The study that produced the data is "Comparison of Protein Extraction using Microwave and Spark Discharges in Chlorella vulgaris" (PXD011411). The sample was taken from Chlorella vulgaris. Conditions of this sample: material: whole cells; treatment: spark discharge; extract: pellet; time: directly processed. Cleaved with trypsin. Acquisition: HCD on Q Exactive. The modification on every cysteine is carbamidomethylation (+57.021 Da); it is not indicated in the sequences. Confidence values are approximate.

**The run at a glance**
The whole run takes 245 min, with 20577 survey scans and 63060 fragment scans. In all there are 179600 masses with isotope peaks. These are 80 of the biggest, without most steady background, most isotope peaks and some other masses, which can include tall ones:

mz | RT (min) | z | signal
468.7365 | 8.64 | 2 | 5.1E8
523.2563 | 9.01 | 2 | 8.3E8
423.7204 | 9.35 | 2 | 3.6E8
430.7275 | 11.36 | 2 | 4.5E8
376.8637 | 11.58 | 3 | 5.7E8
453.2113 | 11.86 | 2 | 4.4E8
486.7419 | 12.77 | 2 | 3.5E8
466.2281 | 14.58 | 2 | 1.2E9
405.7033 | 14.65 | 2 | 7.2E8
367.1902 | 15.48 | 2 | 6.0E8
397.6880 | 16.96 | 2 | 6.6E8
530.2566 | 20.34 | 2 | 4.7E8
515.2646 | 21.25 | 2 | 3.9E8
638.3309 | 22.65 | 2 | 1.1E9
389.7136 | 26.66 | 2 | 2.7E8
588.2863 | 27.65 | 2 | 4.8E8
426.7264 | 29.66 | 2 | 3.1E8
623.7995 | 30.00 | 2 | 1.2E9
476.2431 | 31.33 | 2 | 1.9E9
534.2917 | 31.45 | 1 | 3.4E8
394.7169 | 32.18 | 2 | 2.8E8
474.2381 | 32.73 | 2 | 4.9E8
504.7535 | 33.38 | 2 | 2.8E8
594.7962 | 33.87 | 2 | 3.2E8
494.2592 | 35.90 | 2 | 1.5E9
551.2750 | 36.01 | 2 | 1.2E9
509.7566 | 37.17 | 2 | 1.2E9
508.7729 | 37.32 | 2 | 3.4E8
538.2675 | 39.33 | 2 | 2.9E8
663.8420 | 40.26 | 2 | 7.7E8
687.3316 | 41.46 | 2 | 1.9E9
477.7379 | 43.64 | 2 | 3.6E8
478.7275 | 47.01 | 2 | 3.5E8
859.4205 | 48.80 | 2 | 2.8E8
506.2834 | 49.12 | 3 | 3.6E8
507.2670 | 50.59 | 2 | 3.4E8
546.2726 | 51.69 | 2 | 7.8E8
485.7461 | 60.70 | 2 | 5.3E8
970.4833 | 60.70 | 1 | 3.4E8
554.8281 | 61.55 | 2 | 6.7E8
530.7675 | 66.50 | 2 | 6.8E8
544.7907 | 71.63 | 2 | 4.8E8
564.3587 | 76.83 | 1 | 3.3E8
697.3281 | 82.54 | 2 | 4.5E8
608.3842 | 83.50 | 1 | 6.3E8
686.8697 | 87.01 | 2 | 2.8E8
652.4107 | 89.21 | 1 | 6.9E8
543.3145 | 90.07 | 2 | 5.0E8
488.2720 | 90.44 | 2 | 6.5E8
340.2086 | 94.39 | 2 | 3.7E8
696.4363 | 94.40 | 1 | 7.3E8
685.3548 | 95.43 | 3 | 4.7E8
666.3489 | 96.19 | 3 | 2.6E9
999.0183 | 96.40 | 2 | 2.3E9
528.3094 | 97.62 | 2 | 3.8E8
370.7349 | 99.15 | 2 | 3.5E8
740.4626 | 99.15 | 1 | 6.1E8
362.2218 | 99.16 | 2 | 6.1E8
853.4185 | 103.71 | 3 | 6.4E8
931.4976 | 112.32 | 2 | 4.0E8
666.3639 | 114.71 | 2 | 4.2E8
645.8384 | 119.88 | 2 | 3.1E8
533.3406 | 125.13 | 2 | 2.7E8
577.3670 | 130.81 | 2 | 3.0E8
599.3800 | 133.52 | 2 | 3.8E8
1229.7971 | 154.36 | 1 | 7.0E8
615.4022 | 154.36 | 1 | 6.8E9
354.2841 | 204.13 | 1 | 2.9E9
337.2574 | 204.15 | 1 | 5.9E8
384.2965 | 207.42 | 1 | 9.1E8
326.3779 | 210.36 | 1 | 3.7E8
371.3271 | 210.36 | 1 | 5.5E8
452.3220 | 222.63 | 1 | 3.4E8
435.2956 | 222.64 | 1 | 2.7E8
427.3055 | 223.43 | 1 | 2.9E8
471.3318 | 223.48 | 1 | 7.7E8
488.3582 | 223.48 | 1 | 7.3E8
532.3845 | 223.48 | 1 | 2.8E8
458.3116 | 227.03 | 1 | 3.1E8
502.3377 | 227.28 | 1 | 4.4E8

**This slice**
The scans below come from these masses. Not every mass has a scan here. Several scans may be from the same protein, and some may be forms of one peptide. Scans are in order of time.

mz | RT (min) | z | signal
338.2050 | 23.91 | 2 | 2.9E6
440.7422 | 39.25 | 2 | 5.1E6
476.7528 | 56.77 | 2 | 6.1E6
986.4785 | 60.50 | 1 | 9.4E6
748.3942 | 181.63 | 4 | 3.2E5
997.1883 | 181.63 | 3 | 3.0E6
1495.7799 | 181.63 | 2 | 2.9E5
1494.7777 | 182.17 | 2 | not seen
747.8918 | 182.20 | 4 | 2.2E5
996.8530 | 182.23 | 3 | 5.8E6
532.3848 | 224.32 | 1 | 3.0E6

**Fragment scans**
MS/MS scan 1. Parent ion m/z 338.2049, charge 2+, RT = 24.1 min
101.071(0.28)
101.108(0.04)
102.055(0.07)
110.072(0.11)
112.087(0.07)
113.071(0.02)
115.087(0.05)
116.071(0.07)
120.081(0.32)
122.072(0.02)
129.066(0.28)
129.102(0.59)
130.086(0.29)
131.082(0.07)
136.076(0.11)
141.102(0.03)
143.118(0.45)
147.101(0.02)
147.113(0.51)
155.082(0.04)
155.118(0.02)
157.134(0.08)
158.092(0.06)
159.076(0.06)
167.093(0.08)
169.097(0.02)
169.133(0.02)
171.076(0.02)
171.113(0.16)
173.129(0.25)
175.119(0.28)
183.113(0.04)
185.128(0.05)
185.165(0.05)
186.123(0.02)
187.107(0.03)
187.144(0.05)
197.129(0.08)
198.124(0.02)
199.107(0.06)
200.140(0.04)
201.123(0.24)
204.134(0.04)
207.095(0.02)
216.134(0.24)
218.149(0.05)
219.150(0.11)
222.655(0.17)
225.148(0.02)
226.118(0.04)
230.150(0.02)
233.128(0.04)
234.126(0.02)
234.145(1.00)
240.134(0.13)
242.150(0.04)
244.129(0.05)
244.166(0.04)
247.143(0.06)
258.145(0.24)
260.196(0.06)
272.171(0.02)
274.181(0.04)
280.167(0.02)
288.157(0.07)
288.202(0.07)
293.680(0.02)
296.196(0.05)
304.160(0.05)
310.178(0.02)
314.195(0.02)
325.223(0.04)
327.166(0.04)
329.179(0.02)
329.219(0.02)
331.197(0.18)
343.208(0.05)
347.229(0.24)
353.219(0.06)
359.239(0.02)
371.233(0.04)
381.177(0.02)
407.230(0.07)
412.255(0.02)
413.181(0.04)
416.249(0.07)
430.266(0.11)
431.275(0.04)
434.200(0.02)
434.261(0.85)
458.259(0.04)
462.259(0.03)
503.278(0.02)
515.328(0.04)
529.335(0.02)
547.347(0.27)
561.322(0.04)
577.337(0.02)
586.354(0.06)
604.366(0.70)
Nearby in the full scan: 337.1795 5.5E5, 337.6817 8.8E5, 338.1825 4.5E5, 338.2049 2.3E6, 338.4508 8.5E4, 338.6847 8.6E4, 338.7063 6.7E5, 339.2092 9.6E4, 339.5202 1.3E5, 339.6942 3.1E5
Proposed peptides:
1. AGLSLSK (0.99)
Fragment annotation: 147.11 -> y1, 234.15 -> y2, 347.23 -> y3, 434.26 -> y4, 547.35 -> y5, 604.37 -> y6, 129.07 -> b2, 242.15 -> b3, 329.18 -> b4, 129.10 -> y1-H2O, 130.09 -> y1-NH3, 216.13 -> y2-H2O, 329.22 -> y3-H2O, 416.25 -> y4-H2O, 529.34 -> y5-H2O, 586.35 -> y6-H2O, 293.68 -> y6-H2O 2+, 101.07 -> a2, 143.12 -> int GL-CO, 171.11 -> int GL, 173.13 -> int LS-CO, 183.11 -> int LS-H2O, 201.12 -> int LS, 240.13 -> int GLS-H2O, 258.15 -> int GLS, 288.16 -> int SLS, 101.11 -> K immonium

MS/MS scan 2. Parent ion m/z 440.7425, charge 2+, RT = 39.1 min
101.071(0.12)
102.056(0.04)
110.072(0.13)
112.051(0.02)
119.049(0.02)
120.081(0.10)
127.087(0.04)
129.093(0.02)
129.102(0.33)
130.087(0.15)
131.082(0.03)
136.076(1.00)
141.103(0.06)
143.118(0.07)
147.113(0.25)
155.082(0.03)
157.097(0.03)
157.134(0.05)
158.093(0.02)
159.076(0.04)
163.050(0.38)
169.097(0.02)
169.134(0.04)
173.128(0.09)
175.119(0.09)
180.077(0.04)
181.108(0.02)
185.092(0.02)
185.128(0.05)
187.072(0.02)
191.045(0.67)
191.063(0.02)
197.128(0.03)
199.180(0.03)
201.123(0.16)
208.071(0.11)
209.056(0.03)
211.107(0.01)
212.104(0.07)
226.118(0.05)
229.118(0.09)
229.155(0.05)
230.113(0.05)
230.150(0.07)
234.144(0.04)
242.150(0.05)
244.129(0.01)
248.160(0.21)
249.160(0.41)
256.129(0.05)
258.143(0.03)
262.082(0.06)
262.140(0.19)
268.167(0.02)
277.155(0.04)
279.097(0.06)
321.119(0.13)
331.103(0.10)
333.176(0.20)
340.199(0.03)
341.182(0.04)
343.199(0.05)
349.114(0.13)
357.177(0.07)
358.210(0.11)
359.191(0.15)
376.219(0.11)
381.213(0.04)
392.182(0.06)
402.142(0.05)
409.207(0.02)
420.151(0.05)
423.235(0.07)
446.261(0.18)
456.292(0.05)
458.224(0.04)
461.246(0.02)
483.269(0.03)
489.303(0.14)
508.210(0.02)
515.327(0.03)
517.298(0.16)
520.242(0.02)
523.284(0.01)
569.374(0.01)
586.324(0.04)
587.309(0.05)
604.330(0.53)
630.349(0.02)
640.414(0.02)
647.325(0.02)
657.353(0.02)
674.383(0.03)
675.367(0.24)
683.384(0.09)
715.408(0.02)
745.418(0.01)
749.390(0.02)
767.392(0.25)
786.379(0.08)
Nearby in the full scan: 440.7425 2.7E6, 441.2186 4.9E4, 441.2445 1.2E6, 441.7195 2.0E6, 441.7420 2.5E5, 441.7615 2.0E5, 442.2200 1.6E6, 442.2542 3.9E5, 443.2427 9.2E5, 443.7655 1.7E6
Proposed peptides:
1. LYDIQTK (0.99)
Fragment annotation: 147.11 -> y1, 248.16 -> y2, 376.22 -> y3, 489.30 -> y4, 604.33 -> y5, 767.39 -> y6, 277.16 -> b2, 392.18 -> b3, 129.10 -> y1-H2O, 130.09 -> y1-NH3, 230.15 -> y2-H2O, 358.21 -> y3-H2O, 359.19 -> y3-NH3, 586.32 -> y5-H2O, 587.31 -> y5-NH3, 749.39 -> y6-H2O, 249.16 -> a2, 343.20 -> int IQT, 357.18 -> int DIQ, 458.22 -> int DIQT, 520.24 -> int YDIQ, 101.07 -> Q immonium, 136.08 -> Y immonium

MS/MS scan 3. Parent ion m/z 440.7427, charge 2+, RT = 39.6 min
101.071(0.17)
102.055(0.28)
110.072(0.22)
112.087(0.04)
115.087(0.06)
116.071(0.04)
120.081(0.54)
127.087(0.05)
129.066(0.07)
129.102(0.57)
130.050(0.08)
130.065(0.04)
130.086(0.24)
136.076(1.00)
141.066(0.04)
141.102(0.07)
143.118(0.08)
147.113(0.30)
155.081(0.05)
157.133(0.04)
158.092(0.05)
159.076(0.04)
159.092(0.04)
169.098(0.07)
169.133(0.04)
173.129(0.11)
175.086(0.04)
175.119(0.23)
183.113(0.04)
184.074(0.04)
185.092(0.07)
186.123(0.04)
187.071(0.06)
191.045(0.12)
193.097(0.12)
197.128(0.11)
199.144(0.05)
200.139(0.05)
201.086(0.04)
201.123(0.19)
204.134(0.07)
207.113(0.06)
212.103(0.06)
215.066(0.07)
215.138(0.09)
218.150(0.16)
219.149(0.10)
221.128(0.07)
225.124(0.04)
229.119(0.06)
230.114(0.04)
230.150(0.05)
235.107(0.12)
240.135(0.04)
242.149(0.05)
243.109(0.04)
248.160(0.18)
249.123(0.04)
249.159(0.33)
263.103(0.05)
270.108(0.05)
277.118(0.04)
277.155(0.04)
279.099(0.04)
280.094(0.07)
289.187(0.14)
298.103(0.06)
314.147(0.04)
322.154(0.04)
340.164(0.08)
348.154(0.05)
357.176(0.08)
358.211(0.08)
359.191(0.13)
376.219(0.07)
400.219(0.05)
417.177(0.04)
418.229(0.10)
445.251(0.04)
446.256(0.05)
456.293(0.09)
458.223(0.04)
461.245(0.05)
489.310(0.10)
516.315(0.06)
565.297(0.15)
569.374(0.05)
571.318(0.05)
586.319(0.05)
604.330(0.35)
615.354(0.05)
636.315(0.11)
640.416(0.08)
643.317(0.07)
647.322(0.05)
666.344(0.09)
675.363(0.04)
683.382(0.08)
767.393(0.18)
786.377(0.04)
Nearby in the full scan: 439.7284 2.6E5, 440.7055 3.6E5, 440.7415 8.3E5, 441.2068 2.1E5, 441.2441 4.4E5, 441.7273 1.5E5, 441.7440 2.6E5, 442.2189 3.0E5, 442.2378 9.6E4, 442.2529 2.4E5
Same precursor as scan 2. Shared peaks include scan 2's b2, y1, y2, y3, y5 and y6.
Proposed peptides:
1. LYDIQTK (0.99)
Fragment annotation: 147.11 -> y1, 248.16 -> y2, 376.22 -> y3, 604.33 -> y5, 767.39 -> y6, 277.16 -> b2, 129.10 -> y1-H2O, 130.09 -> y1-NH3, 230.15 -> y2-H2O, 358.21 -> y3-H2O, 359.19 -> y3-NH3, 586.32 -> y5-H2O, 249.16 -> a2, 357.18 -> int DIQ, 458.22 -> int DIQT, 101.07 -> Q immonium, 136.08 -> Y immonium

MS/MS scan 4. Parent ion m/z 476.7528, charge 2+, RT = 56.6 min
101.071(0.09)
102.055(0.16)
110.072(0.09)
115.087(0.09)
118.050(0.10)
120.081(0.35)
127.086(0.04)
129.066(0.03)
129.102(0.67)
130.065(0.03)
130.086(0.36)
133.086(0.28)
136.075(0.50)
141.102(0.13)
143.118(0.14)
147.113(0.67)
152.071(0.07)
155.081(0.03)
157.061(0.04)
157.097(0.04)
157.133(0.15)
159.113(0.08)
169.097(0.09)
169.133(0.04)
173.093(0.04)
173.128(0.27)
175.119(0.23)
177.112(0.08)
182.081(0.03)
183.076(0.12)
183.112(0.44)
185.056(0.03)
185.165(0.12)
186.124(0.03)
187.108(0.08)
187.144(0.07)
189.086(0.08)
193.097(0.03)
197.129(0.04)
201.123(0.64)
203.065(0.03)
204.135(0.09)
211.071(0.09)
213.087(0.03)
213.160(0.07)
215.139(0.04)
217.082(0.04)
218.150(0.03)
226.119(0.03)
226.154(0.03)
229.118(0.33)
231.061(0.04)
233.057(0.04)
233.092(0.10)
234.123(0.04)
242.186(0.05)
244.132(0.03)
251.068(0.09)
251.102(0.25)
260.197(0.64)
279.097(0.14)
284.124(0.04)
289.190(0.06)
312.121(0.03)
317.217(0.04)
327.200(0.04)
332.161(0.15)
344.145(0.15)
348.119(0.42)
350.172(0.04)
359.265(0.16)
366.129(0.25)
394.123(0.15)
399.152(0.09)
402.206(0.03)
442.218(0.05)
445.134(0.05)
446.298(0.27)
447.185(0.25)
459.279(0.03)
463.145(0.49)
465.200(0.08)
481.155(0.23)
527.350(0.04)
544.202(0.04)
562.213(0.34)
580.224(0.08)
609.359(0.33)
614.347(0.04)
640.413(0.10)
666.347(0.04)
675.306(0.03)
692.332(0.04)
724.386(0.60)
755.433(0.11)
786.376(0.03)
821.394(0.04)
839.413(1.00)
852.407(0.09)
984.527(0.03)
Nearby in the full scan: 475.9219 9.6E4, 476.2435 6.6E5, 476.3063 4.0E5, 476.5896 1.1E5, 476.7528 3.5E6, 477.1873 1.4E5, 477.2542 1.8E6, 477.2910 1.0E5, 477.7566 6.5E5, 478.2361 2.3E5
Proposed peptides:
1. LDDYSVIK (0.99)
Fragment annotation: 147.11 -> y1, 260.20 -> y2, 359.27 -> y3, 446.30 -> y4, 609.36 -> y5, 724.39 -> y6, 839.41 -> y7, 229.12 -> b2, 344.15 -> b3, 129.10 -> y1-H2O, 130.09 -> y1-NH3, 242.19 -> y2-H2O, 215.14 -> y4-NH3 2+, 201.12 -> a2, 332.16 -> int YSV-H2O, 348.12 -> int DYS-H2O, 350.17 -> int YSV, 366.13 -> int DYS, 394.12 -> int DDY, 465.20 -> int DYSV, 481.16 -> int DDYS, 136.08 -> Y immonium

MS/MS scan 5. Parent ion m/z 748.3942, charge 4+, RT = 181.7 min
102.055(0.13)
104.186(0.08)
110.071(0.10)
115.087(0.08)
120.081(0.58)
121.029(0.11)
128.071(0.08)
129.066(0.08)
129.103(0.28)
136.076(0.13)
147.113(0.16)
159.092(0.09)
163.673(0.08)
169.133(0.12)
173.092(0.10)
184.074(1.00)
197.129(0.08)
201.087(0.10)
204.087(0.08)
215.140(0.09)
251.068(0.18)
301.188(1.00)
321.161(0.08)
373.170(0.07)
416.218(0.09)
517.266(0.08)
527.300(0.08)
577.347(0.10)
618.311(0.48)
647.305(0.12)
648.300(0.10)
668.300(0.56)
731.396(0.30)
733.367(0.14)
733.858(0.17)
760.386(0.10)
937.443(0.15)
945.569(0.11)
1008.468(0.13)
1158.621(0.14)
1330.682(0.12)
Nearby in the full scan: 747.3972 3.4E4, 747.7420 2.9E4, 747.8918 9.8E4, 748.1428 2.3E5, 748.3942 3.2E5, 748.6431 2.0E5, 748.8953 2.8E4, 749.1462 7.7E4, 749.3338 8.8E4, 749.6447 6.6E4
Proposed peptides:
1. IESM[Oxidation]GLLSTAENLGLLTAAENLLTTDPGK selected as M+2 (0.90)
Fragment annotation: 147.11 -> y1, 301.19 -> y3, 416.22 -> y4, 517.27 -> y5, 618.31 -> y6, 731.40 -> y7, 1158.62 -> y11, 1330.68 -> y13, 647.31 -> b6, 760.39 -> b7, 129.10 -> y1-H2O, 215.14 -> a2, 373.17 -> int TAAE, 102.06 -> E immonium

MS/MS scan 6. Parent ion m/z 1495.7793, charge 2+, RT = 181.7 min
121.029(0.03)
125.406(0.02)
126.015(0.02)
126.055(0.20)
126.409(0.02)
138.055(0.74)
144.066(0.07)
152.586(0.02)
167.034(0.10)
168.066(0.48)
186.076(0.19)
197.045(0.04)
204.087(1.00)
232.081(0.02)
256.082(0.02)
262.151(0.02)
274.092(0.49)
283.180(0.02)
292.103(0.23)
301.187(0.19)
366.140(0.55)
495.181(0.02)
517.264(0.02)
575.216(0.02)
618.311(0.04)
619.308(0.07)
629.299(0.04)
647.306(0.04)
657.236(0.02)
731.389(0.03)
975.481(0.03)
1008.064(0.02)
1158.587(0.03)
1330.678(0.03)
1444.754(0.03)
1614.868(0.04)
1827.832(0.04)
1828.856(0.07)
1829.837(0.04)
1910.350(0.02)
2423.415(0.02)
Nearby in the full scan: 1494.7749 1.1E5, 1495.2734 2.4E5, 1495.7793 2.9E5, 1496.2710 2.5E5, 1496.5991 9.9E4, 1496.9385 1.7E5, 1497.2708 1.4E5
Proposed peptides:
1. IESM[Oxidation]GLLSTAENLGLLTAAENLLTTDPGK selected as M+2 (0.85)
Fragment annotation: 301.19 -> y3, 517.26 -> y5, 618.31 -> y6, 731.39 -> y7, 1158.59 -> y11, 1330.68 -> y13, 647.31 -> b6, 629.30 -> b6-H2O, 619.31 -> a6

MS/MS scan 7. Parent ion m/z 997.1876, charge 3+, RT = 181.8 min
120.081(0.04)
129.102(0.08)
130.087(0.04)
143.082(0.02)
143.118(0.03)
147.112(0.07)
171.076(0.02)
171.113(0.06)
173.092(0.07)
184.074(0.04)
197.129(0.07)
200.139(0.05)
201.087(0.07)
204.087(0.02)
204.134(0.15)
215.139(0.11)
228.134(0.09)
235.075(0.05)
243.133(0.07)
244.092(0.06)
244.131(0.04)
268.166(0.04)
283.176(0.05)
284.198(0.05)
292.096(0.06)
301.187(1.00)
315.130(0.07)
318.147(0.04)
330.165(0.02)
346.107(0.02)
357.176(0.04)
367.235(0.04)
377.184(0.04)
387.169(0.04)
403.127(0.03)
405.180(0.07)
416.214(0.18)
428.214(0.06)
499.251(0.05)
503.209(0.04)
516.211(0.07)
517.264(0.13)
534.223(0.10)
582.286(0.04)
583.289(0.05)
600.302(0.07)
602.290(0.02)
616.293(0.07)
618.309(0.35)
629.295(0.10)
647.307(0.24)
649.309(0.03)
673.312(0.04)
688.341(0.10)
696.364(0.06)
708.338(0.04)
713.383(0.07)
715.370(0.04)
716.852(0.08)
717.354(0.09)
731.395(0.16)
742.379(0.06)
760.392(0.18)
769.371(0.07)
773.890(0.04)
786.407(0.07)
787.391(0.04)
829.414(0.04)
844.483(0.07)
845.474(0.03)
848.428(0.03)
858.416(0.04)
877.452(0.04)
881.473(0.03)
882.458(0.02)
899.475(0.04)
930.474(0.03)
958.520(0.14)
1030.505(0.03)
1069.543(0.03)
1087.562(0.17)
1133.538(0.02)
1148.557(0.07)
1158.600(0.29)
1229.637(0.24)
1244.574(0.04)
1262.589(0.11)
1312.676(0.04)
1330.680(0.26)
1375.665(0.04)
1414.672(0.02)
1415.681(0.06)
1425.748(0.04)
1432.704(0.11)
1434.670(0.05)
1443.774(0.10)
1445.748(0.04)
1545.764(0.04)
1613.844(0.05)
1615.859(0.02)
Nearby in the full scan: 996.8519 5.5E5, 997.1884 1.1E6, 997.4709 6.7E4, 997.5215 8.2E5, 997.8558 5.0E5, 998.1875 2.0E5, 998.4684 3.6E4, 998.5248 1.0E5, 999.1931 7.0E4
Proposed peptides:
1. IESM[Oxidation]GLLSTAENLGLLTAAENLLTTDPGK selected as M+1 (0.99)
Fragment annotation: 147.11 -> y1, 204.13 -> y2, 301.19 -> y3, 416.21 -> y4, 517.26 -> y5, 618.31 -> y6, 731.40 -> y7, 844.48 -> y8, 958.52 -> y9, 1087.56 -> y10, 1158.60 -> y11, 1229.64 -> y12, 1330.68 -> y13, 1443.77 -> y14, 243.13 -> b2, 330.17 -> b3, 534.22 -> b5, 647.31 -> b6, 760.39 -> b7, 1148.56 -> b11, 1262.59 -> b12, 1375.67 -> b13, 1432.70 -> b14, 1545.76 -> b15, 129.10 -> y1-H2O, 130.09 -> y1-NH3, 283.18 -> y3-H2O, 499.25 -> y5-H2O, 600.30 -> y6-H2O, 713.38 -> y7-H2O, 1069.54 -> y10-H2O, 1312.68 -> y13-H2O, 1425.75 -> y14-H2O, 516.21 -> b5-H2O, 629.30 -> b6-H2O, 742.38 -> b7-H2O, 829.41 -> b8-H2O, 930.47 -> b9-H2O, 1244.57 -> b12-H2O, 1414.67 -> b14-H2O, 1415.68 -> b14-NH3, 215.14 -> a2, 143.08 -> int AA, 143.12 -> int GL-CO, 171.11 -> int GL, 173.09 -> int TA, 200.14 -> int NL-CO, 201.09 -> int AE, 228.13 -> int NL, 235.08 -> int SM[Oxidation], 244.09 -> int EN, 244.13 -> int TAA, 284.20 -> int GLL, 292.10 -> int SM[Oxidation]G, 315.13 -> int AEN, 318.15 -> int M[Oxidation]GL, 357.18 -> int ENL, 405.18 -> int SM[Oxidation]GL, 428.21 -> int AENL

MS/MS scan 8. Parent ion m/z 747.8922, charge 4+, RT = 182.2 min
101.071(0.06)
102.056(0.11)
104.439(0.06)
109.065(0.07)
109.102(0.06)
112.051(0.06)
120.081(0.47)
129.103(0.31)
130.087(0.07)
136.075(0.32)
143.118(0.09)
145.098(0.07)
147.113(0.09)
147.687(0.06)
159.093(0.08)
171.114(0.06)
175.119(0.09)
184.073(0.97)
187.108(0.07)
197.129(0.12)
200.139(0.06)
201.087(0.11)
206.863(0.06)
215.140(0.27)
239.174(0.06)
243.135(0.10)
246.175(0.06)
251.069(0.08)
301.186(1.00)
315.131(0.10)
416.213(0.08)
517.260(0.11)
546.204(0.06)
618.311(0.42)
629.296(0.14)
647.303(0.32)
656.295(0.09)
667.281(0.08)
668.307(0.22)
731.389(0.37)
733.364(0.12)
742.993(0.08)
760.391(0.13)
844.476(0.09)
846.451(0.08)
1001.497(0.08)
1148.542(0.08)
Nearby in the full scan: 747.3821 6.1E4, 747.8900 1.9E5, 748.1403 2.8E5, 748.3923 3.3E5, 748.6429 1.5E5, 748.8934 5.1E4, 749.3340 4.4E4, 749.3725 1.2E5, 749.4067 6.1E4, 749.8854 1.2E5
Proposed peptides:
1. IESM[Oxidation]GLLSTAENLGLLTAAENLLTTDPGK (0.90)
Fragment annotation: 147.11 -> y1, 301.19 -> y3, 416.21 -> y4, 517.26 -> y5, 618.31 -> y6, 731.39 -> y7, 844.48 -> y8, 243.14 -> b2, 647.30 -> b6, 760.39 -> b7, 1148.54 -> b11, 129.10 -> y1-H2O, 130.09 -> y1-NH3, 187.11 -> y2-NH3, 629.30 -> b6-H2O, 1001.50 -> b10-H2O, 215.14 -> a2, 143.12 -> int GL-CO, 171.11 -> int GL, 201.09 -> int AE, 315.13 -> int AEN, 102.06 -> E immonium

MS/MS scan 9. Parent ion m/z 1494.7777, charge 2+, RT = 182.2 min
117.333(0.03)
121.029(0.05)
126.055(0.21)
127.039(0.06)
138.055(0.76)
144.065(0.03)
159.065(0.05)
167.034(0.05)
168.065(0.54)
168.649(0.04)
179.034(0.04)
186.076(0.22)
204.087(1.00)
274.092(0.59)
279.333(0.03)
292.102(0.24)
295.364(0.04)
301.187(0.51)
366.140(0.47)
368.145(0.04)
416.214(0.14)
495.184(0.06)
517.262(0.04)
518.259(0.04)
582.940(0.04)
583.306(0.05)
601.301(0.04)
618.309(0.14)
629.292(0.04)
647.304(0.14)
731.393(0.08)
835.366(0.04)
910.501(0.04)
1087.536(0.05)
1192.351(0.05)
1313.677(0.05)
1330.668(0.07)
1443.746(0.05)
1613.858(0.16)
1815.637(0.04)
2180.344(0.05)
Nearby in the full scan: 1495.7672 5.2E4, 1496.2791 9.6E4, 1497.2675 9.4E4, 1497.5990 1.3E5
Same neutral mass as scan 8, at another charge and at about the same time. The peaks in common include that scan's b6, y3, y4, y5, y6 and y7.
Proposed peptides:
1. IESM[Oxidation]GLLSTAENLGLLTAAENLLTTDPGK (0.90)
Fragment annotation: 301.19 -> y3, 416.21 -> y4, 517.26 -> y5, 618.31 -> y6, 731.39 -> y7, 1330.67 -> y13, 1443.75 -> y14, 1613.86 -> y16, 647.30 -> b6, 1313.68 -> y13-NH3, 583.31 -> b6-CH4SO, 629.29 -> b6-H2O

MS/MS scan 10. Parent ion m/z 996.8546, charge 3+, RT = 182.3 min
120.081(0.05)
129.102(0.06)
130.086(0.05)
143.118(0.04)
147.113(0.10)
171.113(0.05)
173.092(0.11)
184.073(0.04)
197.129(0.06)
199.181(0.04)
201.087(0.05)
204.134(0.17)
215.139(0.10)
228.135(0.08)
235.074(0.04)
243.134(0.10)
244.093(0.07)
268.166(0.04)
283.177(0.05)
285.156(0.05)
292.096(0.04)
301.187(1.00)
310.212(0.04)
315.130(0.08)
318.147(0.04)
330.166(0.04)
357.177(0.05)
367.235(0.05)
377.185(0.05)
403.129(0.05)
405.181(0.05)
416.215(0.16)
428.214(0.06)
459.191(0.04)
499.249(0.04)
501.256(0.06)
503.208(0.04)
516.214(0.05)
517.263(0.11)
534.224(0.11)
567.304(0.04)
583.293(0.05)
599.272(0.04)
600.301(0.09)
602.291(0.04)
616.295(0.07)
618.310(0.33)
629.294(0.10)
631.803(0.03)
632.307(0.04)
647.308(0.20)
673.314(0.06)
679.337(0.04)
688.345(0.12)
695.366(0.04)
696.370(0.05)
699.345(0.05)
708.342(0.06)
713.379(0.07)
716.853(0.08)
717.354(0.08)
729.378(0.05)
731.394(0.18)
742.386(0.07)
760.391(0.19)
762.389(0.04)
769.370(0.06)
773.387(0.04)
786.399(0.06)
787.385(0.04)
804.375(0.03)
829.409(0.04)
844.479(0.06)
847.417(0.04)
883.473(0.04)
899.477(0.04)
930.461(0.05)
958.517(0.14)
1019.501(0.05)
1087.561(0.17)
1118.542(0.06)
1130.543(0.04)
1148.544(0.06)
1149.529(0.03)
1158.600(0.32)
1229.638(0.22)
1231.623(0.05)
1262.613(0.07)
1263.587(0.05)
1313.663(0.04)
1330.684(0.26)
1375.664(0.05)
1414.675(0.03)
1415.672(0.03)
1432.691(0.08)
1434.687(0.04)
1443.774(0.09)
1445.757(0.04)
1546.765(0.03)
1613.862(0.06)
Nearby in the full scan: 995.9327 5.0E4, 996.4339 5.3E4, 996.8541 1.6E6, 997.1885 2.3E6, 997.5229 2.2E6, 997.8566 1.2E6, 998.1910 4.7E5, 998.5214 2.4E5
Same neutral mass as scan 9, in a different charge state and at about the same time. Shared peaks include that scan's y3, y4, y5, y6, y7, y13, y14 and y16.
Proposed peptides:
1. IESM[Oxidation]GLLSTAENLGLLTAAENLLTTDPGK (0.99)
Fragment annotation: 147.11 -> y1, 204.13 -> y2, 301.19 -> y3, 416.22 -> y4, 517.26 -> y5, 618.31 -> y6, 731.39 -> y7, 844.48 -> y8, 958.52 -> y9, 1087.56 -> y10, 1158.60 -> y11, 1229.64 -> y12, 1330.68 -> y13, 1443.77 -> y14, 1613.86 -> y16, 243.13 -> b2, 330.17 -> b3, 534.22 -> b5, 647.31 -> b6, 760.39 -> b7, 847.42 -> b8, 1019.50 -> b10, 1148.54 -> b11, 1375.66 -> b13, 1432.69 -> b14, 129.10 -> y1-H2O, 130.09 -> y1-NH3, 283.18 -> y3-H2O, 499.25 -> y5-H2O, 600.30 -> y6-H2O, 713.38 -> y7-H2O, 1313.66 -> y13-NH3, 459.19 -> b4-H2O, 516.21 -> b5-H2O, 629.29 -> b6-H2O, 742.39 -> b7-H2O, 829.41 -> b8-H2O, 930.46 -> b9-H2O, 1130.54 -> b11-H2O, 1414.68 -> b14-H2O, 1415.67 -> b14-NH3, 215.14 -> a2, 143.12 -> int GL-CO, 171.11 -> int GL, 173.09 -> int TA, 201.09 -> int AE, 228.14 -> int NL, 235.07 -> int SM[Oxidation], 244.09 -> int EN, 285.16 -> int NLG, 292.10 -> int SM[Oxidation]G, 315.13 -> int AEN, 318.15 -> int M[Oxidation]GL, 357.18 -> int ENL, 405.18 -> int SM[Oxidation]GL, 428.21 -> int AENL

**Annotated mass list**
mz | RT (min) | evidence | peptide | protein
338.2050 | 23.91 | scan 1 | AGLSLSK | Uncharacterized protein (A0A9D4TLX4)
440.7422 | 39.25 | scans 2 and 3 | LYDIQTK | Large ribosomal subunit protein uL23c (A0A9D4TI15)
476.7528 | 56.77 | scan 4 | LDDYSVIK | Large ribosomal subunit protein uL23c (A0A9D4TI15)
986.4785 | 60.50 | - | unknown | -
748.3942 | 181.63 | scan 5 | IESM[Oxidation]GLLSTAENLGLLTAAENLLTTDPGK selected as M+2 | Uncharacterized protein (A0A9D4TLX4)
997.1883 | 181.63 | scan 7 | IESM[Oxidation]GLLSTAENLGLLTAAENLLTTDPGK selected as M+1 | Uncharacterized protein (A0A9D4TLX4)
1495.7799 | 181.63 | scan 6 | IESM[Oxidation]GLLSTAENLGLLTAAENLLTTDPGK selected as M+2 | Uncharacterized protein (A0A9D4TLX4)
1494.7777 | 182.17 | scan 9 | IESM[Oxidation]GLLSTAENLGLLTAAENLLTTDPGK | Uncharacterized protein (A0A9D4TLX4)
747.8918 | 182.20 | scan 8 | IESM[Oxidation]GLLSTAENLGLLTAAENLLTTDPGK | Uncharacterized protein (A0A9D4TLX4)
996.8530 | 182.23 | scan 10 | IESM[Oxidation]GLLSTAENLGLLTAAENLLTTDPGK | Uncharacterized protein (A0A9D4TLX4)
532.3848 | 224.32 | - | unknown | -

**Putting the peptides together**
- Scans 1, 5, 6, 7, 8, 9 and 10: 2 peptides of Uncharacterized protein (D9Q98_005489, A0A9D4TLX4). These scans cover residues 91-126 of its 183 residues.
- Scans 2, 3 and 4: 2 peptides of Large ribosomal subunit protein uL23c (D9Q98_008069, A0A9D4TI15). These scans cover residues 58-65 and 103-109 of its 143 residues.